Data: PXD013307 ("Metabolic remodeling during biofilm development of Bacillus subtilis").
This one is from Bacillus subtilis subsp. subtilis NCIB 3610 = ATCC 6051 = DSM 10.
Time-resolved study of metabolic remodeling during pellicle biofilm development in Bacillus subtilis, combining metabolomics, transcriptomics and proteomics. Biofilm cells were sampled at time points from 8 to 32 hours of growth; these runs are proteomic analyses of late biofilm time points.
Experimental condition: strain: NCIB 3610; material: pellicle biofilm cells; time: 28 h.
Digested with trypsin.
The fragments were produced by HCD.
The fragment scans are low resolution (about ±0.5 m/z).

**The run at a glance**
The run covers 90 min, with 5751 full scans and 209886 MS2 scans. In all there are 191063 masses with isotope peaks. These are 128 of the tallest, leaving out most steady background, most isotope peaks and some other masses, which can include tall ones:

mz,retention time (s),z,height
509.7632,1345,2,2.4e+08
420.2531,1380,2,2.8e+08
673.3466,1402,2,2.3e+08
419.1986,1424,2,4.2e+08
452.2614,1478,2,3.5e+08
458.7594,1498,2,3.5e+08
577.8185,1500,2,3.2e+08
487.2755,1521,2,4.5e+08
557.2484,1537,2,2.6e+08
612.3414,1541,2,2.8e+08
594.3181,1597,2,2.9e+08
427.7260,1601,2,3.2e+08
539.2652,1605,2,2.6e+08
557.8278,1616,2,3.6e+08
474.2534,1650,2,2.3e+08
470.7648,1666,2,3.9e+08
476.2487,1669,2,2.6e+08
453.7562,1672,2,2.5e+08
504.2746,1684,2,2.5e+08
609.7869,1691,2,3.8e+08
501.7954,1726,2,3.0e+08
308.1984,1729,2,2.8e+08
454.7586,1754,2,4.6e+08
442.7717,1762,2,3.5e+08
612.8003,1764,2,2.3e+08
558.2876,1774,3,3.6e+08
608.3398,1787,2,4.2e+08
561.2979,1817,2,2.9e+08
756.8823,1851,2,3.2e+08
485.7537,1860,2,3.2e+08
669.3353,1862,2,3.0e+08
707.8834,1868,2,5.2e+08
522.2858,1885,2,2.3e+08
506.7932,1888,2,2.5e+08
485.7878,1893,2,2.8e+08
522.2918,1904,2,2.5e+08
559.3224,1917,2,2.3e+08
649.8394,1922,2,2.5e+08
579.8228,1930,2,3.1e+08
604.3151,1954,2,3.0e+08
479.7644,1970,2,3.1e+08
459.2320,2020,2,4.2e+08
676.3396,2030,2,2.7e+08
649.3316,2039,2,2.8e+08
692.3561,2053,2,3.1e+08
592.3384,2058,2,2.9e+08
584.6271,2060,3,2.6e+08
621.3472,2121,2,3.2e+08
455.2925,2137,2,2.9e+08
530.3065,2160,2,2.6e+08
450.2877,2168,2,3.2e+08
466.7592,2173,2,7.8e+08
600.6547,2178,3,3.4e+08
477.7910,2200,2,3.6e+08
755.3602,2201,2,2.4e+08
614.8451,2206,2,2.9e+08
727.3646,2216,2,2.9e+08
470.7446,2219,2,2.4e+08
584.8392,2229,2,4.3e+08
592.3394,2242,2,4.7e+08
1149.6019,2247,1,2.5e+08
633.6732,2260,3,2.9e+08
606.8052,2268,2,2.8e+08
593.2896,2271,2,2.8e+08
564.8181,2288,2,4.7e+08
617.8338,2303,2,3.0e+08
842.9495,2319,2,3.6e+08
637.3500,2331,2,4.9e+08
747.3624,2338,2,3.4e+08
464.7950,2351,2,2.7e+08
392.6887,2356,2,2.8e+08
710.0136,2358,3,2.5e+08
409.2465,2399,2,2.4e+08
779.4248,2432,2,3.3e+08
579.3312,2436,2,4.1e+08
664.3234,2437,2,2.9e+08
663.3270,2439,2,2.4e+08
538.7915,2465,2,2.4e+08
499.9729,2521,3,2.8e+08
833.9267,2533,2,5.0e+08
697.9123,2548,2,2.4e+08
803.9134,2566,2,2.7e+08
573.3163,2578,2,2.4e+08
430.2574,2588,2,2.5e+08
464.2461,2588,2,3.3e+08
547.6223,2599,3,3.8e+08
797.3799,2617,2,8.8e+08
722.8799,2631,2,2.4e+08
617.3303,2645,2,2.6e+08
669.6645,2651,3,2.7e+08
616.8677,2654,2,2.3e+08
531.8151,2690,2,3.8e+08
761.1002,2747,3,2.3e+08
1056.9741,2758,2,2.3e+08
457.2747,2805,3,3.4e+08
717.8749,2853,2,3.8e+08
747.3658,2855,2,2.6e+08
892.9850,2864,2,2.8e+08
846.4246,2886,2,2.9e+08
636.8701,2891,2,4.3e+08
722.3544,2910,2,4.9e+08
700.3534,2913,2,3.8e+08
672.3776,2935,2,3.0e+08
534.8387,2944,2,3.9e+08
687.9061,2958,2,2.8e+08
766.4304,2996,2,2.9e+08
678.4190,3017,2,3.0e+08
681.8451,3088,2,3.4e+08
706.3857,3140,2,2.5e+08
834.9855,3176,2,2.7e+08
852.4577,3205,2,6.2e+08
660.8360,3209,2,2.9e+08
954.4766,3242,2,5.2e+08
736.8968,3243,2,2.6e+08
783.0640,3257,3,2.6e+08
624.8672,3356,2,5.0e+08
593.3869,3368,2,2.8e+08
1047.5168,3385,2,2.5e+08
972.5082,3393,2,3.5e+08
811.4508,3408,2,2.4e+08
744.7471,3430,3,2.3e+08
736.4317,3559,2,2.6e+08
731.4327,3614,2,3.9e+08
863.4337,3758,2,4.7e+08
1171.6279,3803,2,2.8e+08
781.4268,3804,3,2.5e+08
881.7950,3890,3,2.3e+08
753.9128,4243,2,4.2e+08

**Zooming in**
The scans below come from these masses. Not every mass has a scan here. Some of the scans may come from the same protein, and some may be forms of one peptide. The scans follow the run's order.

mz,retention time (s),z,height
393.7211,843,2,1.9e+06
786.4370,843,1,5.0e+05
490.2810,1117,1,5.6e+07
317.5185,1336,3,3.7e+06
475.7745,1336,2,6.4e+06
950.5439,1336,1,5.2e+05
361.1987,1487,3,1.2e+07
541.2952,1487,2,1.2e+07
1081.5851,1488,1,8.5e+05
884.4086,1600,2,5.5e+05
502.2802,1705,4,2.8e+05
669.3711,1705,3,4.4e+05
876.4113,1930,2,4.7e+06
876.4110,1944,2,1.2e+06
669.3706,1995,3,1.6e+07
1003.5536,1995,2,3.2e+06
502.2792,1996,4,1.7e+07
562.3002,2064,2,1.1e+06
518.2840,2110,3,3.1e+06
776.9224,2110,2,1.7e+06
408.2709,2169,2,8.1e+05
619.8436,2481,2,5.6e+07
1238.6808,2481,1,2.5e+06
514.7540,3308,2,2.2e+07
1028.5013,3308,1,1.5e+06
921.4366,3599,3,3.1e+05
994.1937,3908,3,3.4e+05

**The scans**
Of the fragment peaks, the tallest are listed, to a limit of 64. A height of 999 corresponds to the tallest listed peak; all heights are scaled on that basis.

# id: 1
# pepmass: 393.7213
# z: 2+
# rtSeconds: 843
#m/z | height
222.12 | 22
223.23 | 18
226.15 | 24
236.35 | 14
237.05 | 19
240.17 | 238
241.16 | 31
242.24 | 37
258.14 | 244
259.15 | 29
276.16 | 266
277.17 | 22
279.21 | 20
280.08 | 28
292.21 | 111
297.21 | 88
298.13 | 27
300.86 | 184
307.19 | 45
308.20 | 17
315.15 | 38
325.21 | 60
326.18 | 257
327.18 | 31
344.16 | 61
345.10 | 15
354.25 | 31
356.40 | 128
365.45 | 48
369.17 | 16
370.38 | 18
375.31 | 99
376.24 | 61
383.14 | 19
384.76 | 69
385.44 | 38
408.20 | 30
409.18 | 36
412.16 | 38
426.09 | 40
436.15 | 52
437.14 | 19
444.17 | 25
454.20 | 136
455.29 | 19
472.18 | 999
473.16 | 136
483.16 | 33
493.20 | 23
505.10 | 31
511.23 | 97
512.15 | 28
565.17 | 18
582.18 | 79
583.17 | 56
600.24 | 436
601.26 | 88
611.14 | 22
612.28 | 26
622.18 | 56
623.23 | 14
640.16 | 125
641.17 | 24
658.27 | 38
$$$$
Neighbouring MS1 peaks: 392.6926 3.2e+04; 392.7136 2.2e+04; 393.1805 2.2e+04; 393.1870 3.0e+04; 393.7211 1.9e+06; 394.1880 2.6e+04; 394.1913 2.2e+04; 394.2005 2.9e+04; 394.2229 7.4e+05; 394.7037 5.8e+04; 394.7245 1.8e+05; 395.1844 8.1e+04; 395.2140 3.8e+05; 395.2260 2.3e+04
Match: GEKPVEK
ID confidence: 0.95
Close rivals: -
Source protein: GTP cyclohydrolase FolE2 (folE2, P94398)
Fragment annotation:
* 258.14 = y2-H2O
* 276.16 = y2
* 297.21 = b3-H2O
* 300.86 = y5^2+
* 315.15 = b3
* 375.31 = y3
* 412.16 = b4
* 454.20 = y4-H2O
* 455.29 = y4-H2O M+1
* 472.18 = y4
* 473.16 = y4 M+1
* 493.20 = b5-H2O
* 511.23 = b5
* 512.15 = b5 M+1
* 600.24 = y5
* 601.26 = y5 M+1
* 622.18 = b6-H2O
* 640.16 = b6
* 641.17 = b6 M+1

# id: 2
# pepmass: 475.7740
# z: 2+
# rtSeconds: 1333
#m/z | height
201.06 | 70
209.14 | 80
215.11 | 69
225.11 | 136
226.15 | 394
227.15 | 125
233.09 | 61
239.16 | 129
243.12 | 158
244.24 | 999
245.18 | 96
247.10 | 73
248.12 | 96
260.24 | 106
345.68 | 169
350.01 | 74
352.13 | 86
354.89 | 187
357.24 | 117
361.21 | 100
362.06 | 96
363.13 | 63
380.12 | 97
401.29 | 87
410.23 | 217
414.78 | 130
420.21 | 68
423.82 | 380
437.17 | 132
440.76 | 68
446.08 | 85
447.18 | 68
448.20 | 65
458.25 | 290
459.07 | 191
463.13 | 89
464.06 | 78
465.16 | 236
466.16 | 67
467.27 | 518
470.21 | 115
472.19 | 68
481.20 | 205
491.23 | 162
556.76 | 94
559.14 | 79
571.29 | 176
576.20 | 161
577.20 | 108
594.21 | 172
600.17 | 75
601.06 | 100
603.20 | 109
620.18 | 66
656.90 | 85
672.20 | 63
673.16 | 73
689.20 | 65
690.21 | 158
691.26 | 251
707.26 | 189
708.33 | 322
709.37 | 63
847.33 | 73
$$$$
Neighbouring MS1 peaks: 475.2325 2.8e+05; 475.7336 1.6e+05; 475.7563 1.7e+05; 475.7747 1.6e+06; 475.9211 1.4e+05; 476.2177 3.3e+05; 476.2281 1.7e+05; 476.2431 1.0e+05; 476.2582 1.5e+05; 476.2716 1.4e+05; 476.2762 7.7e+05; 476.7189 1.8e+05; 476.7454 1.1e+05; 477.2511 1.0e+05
Match: NQHTLLPK
ID confidence: 0.99
Close rivals: -
Source protein: GTP cyclohydrolase FolE2 (folE2, P94398)
Fragment annotation:
* 215.11 = a2
* 225.11 = b2-H2O
* 226.15 = y2-H2O or b2-NH3
* 243.12 = b2
* 244.24 = y2
* 352.13 = a3
* 354.89 = y6^2+
* 357.24 = y3
* 380.12 = b3
* 463.13 = b4-H2O
* 470.21 = y4
* 481.20 = b4
* 571.29 = y5
* 576.20 = b5-H2O
* 594.21 = b5
* 689.20 = b6-H2O
* 707.26 = b6
* 708.33 = y6
* 709.37 = y6 M+1

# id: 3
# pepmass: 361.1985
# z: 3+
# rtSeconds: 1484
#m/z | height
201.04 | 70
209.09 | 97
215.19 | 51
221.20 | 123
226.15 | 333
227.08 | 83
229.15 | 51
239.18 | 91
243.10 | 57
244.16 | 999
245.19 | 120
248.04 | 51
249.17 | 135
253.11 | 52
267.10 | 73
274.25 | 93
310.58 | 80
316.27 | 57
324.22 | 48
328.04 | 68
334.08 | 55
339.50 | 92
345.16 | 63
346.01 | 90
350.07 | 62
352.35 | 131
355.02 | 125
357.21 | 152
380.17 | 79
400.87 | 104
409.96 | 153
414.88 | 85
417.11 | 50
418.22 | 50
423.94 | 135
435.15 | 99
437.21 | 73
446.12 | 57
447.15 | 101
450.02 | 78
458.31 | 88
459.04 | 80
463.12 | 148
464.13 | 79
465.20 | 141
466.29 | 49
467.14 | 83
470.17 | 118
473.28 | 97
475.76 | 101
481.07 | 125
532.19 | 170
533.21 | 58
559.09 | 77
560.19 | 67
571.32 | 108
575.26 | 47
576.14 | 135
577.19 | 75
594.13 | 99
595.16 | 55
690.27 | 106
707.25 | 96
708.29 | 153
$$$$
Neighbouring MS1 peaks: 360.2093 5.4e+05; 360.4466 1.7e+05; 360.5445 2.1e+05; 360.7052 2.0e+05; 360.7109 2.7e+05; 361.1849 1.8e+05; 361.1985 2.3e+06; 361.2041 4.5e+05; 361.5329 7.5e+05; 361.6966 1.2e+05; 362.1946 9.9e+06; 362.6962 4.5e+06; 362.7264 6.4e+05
Relative to scan 2, this peptide measures about 131.04 Da heavier. Shared peaks include that scan's y2, y3 and y5.
Match: MNQHTLLPK
ID confidence: 0.99
Close rivals: -
Source protein: GTP cyclohydrolase FolE2 (folE2, P94398)
Fragment annotation:
* 226.15 = y2-H2O
* 244.16 = y2
* 357.21 = y3
* 475.76 = y8^2+
* 571.32 = y5
* 707.25 = b6-H2O
* 708.29 = y6 or b6-NH3

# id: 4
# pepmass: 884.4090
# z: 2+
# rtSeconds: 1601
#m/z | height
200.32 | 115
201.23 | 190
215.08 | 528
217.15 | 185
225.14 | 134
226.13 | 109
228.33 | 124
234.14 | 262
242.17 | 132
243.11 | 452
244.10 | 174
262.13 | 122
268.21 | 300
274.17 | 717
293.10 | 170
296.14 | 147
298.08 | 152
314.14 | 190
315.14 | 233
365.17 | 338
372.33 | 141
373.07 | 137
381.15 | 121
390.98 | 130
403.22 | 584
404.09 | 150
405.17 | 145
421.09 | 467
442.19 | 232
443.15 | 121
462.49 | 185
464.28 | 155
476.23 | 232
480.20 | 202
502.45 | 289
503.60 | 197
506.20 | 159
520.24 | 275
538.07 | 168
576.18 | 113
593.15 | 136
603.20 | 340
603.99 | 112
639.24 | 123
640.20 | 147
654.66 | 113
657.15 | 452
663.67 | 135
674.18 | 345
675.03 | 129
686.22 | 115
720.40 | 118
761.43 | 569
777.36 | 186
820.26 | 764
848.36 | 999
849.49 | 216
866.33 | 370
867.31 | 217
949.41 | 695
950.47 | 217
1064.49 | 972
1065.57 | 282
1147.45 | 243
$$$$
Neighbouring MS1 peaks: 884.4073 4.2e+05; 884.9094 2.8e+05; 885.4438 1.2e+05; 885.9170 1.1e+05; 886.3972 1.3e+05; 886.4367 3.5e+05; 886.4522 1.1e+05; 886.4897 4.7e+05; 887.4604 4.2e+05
Match: ELAENM[+15.9949]DTSSATVEVR
ID confidence: 0.99
Close rivals: -
Source protein: GTP cyclohydrolase FolE2 (folE2, P94398)
Fragment annotation:
* 215.08 = a2
* 225.14 = b2-H2O
* 243.11 = b2
* 274.17 = y2
* 296.14 = b3-H2O
* 314.14 = b3
* 403.22 = y3
* 404.09 = y3 M+1
* 443.15 = b4
* 603.20 = y5
* 674.18 = y6
* 675.03 = y6 M+1
* 686.22 = b6-H2O
* 761.43 = y7
* 820.26 = y15^2+
* 848.36 = y8
* 849.49 = y8 M+1
* 949.41 = y9
* 950.47 = y9 M+1
* 1064.49 = y10
* 1065.57 = y10 M+1
* 1147.45 = b11-H2O

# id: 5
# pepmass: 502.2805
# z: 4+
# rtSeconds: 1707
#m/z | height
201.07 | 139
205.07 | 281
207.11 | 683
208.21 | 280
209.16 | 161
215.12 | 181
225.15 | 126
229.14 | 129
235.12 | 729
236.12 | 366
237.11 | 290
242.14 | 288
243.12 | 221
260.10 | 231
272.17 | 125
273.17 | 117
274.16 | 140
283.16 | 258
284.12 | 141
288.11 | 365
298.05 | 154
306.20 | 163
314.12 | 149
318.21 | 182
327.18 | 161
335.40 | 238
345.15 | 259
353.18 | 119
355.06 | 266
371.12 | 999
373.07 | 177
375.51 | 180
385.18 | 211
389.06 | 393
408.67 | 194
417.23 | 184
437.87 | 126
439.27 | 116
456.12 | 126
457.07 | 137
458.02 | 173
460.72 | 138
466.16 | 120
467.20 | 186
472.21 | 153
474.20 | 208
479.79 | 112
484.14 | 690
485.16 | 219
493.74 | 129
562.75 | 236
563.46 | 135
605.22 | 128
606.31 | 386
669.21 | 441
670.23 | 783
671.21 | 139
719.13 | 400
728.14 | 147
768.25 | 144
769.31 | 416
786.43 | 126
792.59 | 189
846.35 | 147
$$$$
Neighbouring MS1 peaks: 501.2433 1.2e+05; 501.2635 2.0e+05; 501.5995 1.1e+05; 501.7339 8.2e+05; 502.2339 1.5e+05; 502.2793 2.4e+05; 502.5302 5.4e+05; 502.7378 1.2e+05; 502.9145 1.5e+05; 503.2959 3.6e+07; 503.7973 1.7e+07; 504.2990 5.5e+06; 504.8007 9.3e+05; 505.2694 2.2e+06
Match: LQYFGSVSPIKGEKPVEK
ID confidence: 0.99
Close rivals: -
Source protein: GTP cyclohydrolase FolE2 (folE2, P94398)
Fragment annotation:
* 225.15 = b2-NH3
* 242.14 = b2
* 472.21 = y4
* 562.75 = y10^2+
* 606.31 = y11^2+
* 728.14 = y14^2+
* 786.43 = y7

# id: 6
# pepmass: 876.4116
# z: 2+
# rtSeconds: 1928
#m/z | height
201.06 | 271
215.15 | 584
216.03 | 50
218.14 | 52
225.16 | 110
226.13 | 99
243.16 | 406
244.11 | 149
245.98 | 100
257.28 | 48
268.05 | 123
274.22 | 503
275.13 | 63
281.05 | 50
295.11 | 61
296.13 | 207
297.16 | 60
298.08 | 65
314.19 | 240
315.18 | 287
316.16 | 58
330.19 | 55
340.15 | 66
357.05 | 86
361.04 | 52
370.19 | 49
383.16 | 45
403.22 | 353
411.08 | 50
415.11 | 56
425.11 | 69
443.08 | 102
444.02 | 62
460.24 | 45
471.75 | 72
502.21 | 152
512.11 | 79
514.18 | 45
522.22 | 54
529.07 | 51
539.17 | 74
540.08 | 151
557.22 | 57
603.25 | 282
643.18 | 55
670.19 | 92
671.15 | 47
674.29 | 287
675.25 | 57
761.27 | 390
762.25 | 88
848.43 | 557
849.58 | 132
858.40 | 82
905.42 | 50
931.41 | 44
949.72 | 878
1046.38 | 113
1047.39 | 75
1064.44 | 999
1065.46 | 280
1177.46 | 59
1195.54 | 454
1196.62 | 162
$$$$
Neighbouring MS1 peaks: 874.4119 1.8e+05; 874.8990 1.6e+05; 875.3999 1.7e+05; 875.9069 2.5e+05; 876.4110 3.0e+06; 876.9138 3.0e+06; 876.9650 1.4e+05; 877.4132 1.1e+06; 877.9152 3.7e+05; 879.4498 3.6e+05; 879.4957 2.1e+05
Compared with scan 4, this peptide measures about 15.99 Da lighter. Shared peaks include scan 4's y2, y3, y5, y6, y7, y8, y9 and y10.
Match: ELAENMDTSSATVEVR
ID confidence: 0.99
Close rivals: -
Source protein: GTP cyclohydrolase FolE2 (folE2, P94398)
Fragment annotation:
* 215.15 = a2
* 225.16 = b2-H2O
* 243.16 = b2
* 257.28 = y2-NH3
* 274.22 = y2
* 296.13 = b3-H2O
* 314.19 = b3
* 403.22 = y3
* 415.11 = a4
* 425.11 = b4-H2O
* 443.08 = b4
* 502.21 = y4
* 539.17 = b5-H2O
* 540.08 = b5-NH3
* 557.22 = b5
* 603.25 = y5
* 670.19 = b6-H2O
* 674.29 = y6
* 675.25 = y6 M+1
* 761.27 = y7
* 762.25 = y7 M+1
* 848.43 = y8
* 849.58 = y8 M+1
* 931.41 = y9-H2O
* 949.72 = y9
* 1046.38 = y10-H2O
* 1064.44 = y10
* 1065.46 = y10 M+1
* 1177.46 = y11-H2O
* 1195.54 = y11
* 1196.62 = y11 M+1

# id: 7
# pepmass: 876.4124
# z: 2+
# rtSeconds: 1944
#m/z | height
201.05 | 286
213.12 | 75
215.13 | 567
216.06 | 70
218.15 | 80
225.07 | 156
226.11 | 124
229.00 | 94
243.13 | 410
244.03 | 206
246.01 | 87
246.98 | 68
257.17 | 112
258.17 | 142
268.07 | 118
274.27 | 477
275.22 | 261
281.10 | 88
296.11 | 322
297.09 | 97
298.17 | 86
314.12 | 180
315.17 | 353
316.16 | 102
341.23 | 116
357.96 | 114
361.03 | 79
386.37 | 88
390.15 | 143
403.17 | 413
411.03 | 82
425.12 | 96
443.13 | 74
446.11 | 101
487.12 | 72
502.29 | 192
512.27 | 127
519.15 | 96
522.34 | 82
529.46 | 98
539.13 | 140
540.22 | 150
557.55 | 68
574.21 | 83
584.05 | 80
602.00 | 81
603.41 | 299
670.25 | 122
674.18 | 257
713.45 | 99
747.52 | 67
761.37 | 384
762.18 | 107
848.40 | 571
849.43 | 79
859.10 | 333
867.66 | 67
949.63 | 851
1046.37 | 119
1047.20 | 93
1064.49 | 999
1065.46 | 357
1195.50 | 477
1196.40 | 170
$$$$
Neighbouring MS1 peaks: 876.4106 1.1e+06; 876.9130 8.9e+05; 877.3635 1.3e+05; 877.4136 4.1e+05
The same precursor as scan 6 and at about the same time. The peaks in common include that scan's y3, y4, y5, y7, y8, y9, y10 and y11.
Match: ELAENMDTSSATVEVR
ID confidence: 0.99
Close rivals: -
Source protein: GTP cyclohydrolase FolE2 (folE2, P94398)
Fragment annotation:
* 215.13 = a2
* 225.07 = b2-H2O
* 243.13 = b2
* 257.17 = y2-NH3
* 274.27 = y2
* 296.11 = b3-H2O
* 314.12 = b3
* 403.17 = y3
* 425.12 = b4-H2O
* 443.13 = b4
* 502.29 = y4
* 539.13 = b5-H2O
* 540.22 = b5-NH3
* 603.41 = y5
* 670.25 = b6-H2O
* 761.37 = y7
* 762.18 = y7 M+1
* 848.40 = y8
* 849.43 = y8 M+1
* 949.63 = y9
* 1064.49 = y10
* 1065.46 = y10 M+1
* 1195.50 = y11
* 1196.40 = y11 M+1

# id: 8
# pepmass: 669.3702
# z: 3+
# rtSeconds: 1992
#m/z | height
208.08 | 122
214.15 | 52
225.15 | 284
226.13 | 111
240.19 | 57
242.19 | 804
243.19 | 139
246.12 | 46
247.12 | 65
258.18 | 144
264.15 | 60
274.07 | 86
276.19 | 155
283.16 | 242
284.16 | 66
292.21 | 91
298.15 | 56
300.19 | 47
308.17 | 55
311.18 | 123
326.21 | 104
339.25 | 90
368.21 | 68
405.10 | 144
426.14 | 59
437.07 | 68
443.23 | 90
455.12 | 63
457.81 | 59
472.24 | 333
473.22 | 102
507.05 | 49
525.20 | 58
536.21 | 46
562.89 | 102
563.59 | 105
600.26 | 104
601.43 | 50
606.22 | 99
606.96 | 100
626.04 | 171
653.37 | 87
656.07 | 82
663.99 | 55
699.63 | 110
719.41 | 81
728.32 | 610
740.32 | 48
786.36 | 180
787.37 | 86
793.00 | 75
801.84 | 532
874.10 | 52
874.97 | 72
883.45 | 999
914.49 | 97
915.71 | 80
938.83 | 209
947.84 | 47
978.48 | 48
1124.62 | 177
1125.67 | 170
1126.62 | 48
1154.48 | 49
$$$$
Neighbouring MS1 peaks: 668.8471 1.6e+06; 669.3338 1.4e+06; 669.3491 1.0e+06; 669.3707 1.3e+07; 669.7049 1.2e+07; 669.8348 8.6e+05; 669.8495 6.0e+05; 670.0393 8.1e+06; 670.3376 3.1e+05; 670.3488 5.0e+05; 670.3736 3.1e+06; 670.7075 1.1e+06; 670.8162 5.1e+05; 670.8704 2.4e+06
The same neutral mass as scan 5, in a different charge state, but 5 min later. The peaks in common include that scan's b2, y4, y7, y10^2+, y11^2+ and y14^2+.
Match: LQYFGSVSPIKGEKPVEK
ID confidence: 0.99
Close rivals: -
Source protein: GTP cyclohydrolase FolE2 (folE2, P94398)
Fragment annotation:
* 214.15 = a2
* 225.15 = b2-NH3
* 242.19 = b2
* 258.18 = y2-H2O
* 276.19 = y2
* 405.10 = b3
* 455.12 = y4-NH3
* 457.81 = y8^2+
* 472.24 = y4
* 473.22 = y4 M+1
* 562.89 = y10^2+
* 600.26 = y5
* 601.43 = y5 M+1
* 606.22 = y11^2+
* 656.07 = y12^2+
* 699.63 = y13^2+
* 728.32 = y14^2+
* 786.36 = y7
* 787.37 = y7 M+1
* 801.84 = y15^2+
* 874.10 = y16-H2O^2+
* 883.45 = y16^2+
* 914.49 = y8
* 1124.62 = y10

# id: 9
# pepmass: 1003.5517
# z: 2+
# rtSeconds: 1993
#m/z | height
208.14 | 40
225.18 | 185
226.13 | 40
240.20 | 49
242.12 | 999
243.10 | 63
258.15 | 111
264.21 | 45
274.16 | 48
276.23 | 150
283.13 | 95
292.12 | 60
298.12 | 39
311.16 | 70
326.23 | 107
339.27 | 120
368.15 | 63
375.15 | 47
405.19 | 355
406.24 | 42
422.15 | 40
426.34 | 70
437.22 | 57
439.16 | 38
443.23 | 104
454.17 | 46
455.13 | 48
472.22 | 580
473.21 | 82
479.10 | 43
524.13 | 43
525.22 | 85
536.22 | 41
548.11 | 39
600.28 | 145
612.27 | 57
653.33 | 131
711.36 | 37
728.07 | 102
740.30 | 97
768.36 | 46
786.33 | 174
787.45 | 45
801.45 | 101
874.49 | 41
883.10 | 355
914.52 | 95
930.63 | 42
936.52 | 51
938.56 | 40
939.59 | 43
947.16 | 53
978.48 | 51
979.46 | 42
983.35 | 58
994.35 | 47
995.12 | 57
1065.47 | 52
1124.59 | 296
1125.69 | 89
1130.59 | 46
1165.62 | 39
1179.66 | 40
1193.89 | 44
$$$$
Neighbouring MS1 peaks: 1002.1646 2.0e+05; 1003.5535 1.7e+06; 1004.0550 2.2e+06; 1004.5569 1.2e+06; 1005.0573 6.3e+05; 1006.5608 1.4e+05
Same neutral mass as scan 8, in a different charge state and at about the same time. Shared peaks include scan 8's y4, y5, y7, y8, y10, y14^2+, y15^2+ and y16^2+.
Match: LQYFGSVSPIKGEKPVEK
ID confidence: 0.99
Close rivals: -
Source protein: GTP cyclohydrolase FolE2 (folE2, P94398)
Fragment annotation:
* 225.18 = b2-NH3
* 242.12 = b2
* 258.15 = y2-H2O
* 276.23 = y2
* 375.15 = y3
* 405.19 = b3
* 406.24 = b3 M+1
* 454.17 = y4-H2O
* 455.13 = y4-NH3
* 472.22 = y4
* 473.21 = y4 M+1
* 600.28 = y5
* 711.36 = y6-H2O
* 728.07 = y14^2+
* 768.36 = y7-H2O
* 786.33 = y7
* 787.45 = y7 M+1
* 801.45 = y15^2+
* 883.10 = y16^2+
* 914.52 = y8
* 947.16 = y17^2+
* 979.46 = b9
* 1124.59 = y10
* 1125.69 = y10 M+1

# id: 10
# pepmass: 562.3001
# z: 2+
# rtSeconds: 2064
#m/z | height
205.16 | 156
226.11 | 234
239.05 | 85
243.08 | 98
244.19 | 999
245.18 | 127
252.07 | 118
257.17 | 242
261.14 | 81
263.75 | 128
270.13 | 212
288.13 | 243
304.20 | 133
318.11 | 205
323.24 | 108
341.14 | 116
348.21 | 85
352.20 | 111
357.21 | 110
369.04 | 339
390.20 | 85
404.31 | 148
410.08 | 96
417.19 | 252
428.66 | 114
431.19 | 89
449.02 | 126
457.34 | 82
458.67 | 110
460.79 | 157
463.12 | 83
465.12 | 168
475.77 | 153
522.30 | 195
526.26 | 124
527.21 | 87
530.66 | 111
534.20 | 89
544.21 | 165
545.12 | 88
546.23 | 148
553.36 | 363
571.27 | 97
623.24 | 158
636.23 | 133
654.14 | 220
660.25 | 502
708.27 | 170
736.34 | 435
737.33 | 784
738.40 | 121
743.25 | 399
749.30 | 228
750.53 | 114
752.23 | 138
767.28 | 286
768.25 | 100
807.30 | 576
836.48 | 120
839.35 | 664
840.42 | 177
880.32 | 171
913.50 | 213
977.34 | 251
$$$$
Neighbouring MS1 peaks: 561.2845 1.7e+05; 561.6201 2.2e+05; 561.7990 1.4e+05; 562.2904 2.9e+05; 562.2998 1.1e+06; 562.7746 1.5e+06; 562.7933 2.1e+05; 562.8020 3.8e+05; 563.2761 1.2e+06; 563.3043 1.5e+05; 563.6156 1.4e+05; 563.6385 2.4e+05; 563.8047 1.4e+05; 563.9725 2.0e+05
Against scan 3, the neutral mass is about 42.01 Da heavier. Shared peaks include that scan's y2, y3, y5 and y8^2+.
Match: [+42.0106]-MNQHTLLPK
ID confidence: 0.99
Close rivals: -
Source protein: GTP cyclohydrolase FolE2 (folE2, P94398)
Fragment annotation:
* 226.11 = y2-H2O
* 244.19 = y2
* 270.13 = b2-H2O
* 288.13 = b2
* 357.21 = y3
* 475.77 = y8^2+
* 553.36 = precursor-H2O^2+
* 571.27 = y5
* 636.23 = b5-H2O
* 654.14 = b5
* 708.27 = y6
* 749.30 = b6-H2O
* 767.28 = b6
* 768.25 = b6 M+1
* 836.48 = y7
* 880.32 = b7
* 977.34 = b8

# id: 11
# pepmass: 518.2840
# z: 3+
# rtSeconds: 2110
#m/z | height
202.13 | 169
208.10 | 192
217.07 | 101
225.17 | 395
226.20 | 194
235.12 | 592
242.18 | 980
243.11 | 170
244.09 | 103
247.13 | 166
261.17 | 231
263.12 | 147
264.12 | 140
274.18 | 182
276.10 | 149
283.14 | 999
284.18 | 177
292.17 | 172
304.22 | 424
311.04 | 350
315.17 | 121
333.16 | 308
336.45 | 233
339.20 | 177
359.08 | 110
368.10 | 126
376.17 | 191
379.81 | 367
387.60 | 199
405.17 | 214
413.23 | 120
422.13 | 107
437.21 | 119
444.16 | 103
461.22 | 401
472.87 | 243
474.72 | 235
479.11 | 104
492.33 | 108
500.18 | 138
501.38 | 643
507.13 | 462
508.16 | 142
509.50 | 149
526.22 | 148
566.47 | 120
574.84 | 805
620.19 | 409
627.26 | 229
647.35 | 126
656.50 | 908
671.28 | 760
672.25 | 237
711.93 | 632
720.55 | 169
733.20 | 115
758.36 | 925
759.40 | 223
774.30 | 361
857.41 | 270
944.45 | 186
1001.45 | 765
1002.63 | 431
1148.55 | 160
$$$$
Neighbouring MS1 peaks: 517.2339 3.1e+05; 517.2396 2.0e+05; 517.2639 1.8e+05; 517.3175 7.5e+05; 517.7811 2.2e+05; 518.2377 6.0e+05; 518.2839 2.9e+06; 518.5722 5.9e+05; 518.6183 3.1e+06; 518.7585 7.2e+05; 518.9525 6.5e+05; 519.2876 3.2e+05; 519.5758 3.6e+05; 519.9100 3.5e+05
Relative to scan 8, this peptide measures about 453.26 Da lighter. Recurring here: that scan's b2, b3 and y2. Moved by the same mass, divided by the ion's charge: that scan's y7 to 333.16 (y3 here), y8 to 461.22 (y4 here), y10 to 671.28 (y6 here), y10^2+ to 336.45 (y6^2+ here), y11^2+ to 379.81 (y7^2+ here).
Match: LQYFGSVSPIKGEK
ID confidence: 0.99
Close rivals: -
Source protein: GTP cyclohydrolase FolE2 (folE2, P94398)
Fragment annotation:
* 242.18 = b2
* 276.10 = y2
* 315.17 = y3-H2O
* 333.16 = y3
* 336.45 = y6^2+
* 379.81 = y7^2+
* 405.17 = b3
* 444.16 = y4-NH3
* 461.22 = y4
* 472.87 = y9^2+
* 501.38 = y10^2+
* 574.84 = y11^2+
* 656.50 = y12^2+
* 671.28 = y6
* 672.25 = y6 M+1
* 720.55 = y13^2+
* 758.36 = y7
* 759.40 = y7 M+1
* 857.41 = y8
* 944.45 = y9
* 1001.45 = y10
* 1002.63 = y10 M+1
* 1148.55 = y11

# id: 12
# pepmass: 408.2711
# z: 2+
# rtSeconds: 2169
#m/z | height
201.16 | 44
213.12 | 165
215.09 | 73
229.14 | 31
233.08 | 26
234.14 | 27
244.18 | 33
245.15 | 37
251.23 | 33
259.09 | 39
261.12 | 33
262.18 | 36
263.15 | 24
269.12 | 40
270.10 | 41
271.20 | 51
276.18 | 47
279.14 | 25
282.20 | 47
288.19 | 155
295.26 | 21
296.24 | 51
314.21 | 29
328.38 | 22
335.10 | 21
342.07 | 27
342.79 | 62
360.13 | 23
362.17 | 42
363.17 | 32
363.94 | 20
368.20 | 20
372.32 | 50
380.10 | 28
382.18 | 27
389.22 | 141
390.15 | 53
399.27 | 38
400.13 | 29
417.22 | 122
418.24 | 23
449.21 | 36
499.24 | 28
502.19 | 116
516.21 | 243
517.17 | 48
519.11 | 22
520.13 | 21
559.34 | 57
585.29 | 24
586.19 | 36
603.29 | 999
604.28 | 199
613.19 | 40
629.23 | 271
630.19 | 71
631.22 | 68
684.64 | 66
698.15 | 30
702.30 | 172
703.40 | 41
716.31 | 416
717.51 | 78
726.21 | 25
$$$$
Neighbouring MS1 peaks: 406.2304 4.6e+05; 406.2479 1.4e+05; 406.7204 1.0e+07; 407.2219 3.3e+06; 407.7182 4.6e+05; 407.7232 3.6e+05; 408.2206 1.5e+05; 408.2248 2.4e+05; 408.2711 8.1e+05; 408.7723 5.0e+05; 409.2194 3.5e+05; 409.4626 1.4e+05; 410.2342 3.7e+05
Match: IVTLLTR
ID confidence: 0.99
Close rivals: -
Source protein: DNA repair protein RecO (recO, P42095)
Fragment annotation:
* 213.12 = b2
* 276.18 = y2
* 314.21 = b3
* 389.22 = y3
* 390.15 = y3 M+1
* 502.19 = y4
* 585.29 = y5-H2O
* 603.29 = y5
* 604.28 = y5 M+1
* 702.30 = y6
* 703.40 = y6 M+1

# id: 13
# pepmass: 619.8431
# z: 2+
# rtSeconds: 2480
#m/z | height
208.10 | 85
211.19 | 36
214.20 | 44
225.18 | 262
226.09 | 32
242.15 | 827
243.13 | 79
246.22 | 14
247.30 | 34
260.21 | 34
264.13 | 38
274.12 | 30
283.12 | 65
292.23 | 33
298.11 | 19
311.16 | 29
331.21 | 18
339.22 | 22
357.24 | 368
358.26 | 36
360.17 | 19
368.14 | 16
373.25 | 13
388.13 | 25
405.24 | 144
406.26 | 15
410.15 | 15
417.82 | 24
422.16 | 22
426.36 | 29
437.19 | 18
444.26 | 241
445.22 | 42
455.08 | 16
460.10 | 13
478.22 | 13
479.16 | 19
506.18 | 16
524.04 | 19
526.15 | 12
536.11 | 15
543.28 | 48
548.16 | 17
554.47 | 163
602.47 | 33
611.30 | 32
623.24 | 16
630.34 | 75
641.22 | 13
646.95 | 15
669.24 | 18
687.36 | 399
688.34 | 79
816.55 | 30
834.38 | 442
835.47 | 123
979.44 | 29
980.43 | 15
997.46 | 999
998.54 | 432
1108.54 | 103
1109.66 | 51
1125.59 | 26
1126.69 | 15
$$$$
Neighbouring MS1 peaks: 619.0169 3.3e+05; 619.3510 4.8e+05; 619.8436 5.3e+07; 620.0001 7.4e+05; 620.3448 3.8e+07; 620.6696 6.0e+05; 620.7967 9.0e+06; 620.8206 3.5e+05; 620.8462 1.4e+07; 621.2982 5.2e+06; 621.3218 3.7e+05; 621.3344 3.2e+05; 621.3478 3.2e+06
Against scan 11, the neutral mass is about 314.16 Da lighter. Recurring here: that scan's b2 and b3. Moved by the same mass: scan 11's y6 to 357.24 (y3 here), y7 to 444.26 (y4 here), y8 to 543.28 (y5 here), y9 to 630.34 (y6 here), y10 to 687.36 (y7 here).
Match: LQYFGSVSPIK
ID confidence: 0.99
Close rivals: -
Source protein: GTP cyclohydrolase FolE2 (folE2, P94398)
Fragment annotation:
* 214.20 = a2
* 225.18 = b2-NH3
* 242.15 = b2
* 260.21 = y2
* 339.22 = y3-H2O
* 357.24 = y3
* 358.26 = y3 M+1
* 388.13 = b3-NH3
* 405.24 = b3
* 406.26 = b3 M+1
* 417.82 = y8^2+
* 426.36 = y4-H2O
* 444.26 = y4
* 445.22 = y4 M+1
* 543.28 = y5
* 554.47 = y10-H2O^2+
* 630.34 = y6
* 687.36 = y7
* 688.34 = y7 M+1
* 816.55 = y8-H2O
* 834.38 = y8
* 835.47 = y8 M+1
* 979.44 = b9
* 997.46 = y9
* 998.54 = y9 M+1
* 1108.54 = y10-NH3
* 1109.66 = y10-NH3 M+1
* 1125.59 = y10
* 1126.69 = y10 M+1

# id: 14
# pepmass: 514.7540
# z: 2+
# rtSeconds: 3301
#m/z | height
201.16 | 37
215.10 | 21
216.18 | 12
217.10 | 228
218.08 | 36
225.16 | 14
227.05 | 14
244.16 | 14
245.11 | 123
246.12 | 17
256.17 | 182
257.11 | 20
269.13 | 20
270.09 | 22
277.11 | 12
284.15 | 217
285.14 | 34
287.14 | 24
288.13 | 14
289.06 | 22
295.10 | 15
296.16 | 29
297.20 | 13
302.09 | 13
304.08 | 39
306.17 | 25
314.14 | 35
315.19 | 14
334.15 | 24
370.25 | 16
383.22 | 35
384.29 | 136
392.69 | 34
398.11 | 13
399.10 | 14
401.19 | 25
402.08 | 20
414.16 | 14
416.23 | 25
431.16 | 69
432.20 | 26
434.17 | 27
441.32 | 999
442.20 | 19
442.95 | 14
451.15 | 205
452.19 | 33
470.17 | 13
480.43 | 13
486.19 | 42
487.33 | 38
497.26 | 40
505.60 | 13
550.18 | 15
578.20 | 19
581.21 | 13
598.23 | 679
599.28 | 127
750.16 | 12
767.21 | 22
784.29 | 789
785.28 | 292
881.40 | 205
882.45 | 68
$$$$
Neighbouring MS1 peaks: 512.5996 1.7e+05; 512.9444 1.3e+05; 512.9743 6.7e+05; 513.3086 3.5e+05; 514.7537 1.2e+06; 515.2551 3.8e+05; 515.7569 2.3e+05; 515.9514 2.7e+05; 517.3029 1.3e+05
Match: FPWFFER
ID confidence: 0.99
Close rivals: -
Source protein: GTP cyclohydrolase FolE2 (folE2, P94398)
Fragment annotation:
* 217.10 = a2
* 245.11 = b2
* 287.14 = y2-NH3
* 304.08 = y2
* 392.69 = y5^2+
* 431.16 = b3
* 432.20 = b3 M+1
* 434.17 = y3-NH3
* 441.32 = y6^2+
* 451.15 = y3
* 452.19 = y3 M+1
* 598.23 = y4
* 599.28 = y4 M+1
* 767.21 = y5-NH3
* 784.29 = y5
* 785.28 = y5 M+1
* 881.40 = y6
* 882.45 = y6 M+1

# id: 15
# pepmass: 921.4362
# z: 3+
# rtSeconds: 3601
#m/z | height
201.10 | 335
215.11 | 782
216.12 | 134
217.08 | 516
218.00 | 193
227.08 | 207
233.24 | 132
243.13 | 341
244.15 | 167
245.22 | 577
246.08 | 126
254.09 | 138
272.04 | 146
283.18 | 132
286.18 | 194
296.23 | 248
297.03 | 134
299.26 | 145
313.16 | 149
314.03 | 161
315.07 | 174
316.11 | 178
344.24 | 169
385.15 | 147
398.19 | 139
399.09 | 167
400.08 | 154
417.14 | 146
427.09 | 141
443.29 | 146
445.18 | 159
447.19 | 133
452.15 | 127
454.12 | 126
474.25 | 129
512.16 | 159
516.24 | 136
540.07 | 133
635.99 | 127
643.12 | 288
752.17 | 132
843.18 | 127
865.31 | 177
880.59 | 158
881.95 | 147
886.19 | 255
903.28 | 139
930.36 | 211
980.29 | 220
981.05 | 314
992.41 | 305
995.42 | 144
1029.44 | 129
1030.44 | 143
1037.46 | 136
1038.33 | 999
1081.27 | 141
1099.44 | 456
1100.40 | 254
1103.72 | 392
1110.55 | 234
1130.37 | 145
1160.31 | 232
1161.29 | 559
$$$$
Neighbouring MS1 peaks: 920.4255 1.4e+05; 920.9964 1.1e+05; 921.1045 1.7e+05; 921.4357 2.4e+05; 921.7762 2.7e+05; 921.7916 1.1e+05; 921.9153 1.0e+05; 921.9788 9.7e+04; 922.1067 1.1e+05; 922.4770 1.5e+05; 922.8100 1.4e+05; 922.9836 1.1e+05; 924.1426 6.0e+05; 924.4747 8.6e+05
Match: none found

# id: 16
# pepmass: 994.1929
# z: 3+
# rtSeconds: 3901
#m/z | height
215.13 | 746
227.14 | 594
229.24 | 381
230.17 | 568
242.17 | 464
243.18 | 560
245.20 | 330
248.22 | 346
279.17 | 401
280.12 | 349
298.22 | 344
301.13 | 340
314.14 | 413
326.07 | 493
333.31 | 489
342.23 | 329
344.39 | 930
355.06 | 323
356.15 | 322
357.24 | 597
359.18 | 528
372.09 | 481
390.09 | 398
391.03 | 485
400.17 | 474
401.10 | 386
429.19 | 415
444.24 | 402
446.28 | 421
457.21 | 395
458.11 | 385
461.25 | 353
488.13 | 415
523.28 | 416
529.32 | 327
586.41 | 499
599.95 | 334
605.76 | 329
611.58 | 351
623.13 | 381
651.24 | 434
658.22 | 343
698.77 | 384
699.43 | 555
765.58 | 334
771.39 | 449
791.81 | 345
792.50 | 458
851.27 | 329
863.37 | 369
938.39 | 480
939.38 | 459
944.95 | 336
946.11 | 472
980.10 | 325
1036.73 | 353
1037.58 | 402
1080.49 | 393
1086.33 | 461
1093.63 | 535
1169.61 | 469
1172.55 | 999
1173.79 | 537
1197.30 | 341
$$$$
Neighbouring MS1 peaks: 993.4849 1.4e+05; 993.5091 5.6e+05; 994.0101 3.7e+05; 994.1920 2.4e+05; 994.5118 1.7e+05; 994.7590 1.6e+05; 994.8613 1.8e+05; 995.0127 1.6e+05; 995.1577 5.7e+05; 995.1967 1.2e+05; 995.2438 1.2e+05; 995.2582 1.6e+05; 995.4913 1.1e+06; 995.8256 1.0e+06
Match: LTELLQVYHQNGWILSFSSLQQFTK
ID confidence: 0.99
Close rivals: -
Source protein: GTP cyclohydrolase FolE2 (folE2, P94398)
Fragment annotation:
* 215.13 = b2
* 248.22 = y2
* 457.21 = b4
* 523.28 = y4
* 651.24 = y5
* 698.77 = b12^2+
* 791.81 = b13^2+
* 851.27 = y7
* 938.39 = y8
* 1172.55 = y10

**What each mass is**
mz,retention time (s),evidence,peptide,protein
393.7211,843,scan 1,GEKPVEK,folE2
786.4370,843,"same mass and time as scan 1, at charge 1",GEKPVEK,folE2
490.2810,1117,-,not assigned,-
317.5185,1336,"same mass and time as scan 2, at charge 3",NQHTLLPK,folE2
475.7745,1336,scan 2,NQHTLLPK,folE2
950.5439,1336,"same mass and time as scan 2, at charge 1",NQHTLLPK,folE2
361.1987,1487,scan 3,MNQHTLLPK,folE2
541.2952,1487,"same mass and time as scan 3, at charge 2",MNQHTLLPK,folE2
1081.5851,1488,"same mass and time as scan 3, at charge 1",MNQHTLLPK,folE2
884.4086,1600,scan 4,ELAENM[+15.9949]DTSSATVEVR,folE2
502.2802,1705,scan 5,LQYFGSVSPIKGEKPVEK,folE2
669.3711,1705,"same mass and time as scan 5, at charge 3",LQYFGSVSPIKGEKPVEK,folE2
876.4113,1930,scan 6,ELAENMDTSSATVEVR,folE2
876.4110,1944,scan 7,ELAENMDTSSATVEVR,folE2
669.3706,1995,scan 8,LQYFGSVSPIKGEKPVEK,folE2
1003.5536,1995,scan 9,LQYFGSVSPIKGEKPVEK,folE2
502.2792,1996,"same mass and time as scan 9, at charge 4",LQYFGSVSPIKGEKPVEK,folE2
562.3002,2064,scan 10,[+42.0106]-MNQHTLLPK,folE2
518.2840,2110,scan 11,LQYFGSVSPIKGEK,folE2
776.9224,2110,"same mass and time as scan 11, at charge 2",LQYFGSVSPIKGEK,folE2
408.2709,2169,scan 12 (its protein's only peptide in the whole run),IVTLLTR,recO (rests on one peptide)
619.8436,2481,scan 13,LQYFGSVSPIK,folE2
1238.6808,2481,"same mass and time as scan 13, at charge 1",LQYFGSVSPIK,folE2
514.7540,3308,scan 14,FPWFFER,folE2
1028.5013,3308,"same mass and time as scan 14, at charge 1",FPWFFER,folE2
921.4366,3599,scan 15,not assigned,-
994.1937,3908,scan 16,LTELLQVYHQNGWILSFSSLQQFTK,folE2

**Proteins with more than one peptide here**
- Scans 1, 2, 3, 4, 5, 6, 7, 8, 9, 10, 11, 13, 14 and 16: 9 peptides of GTP cyclohydrolase FolE2 (folE2, P94398). These scans cover residues 1-9, 14-31 and 95-142 of its 304 residues.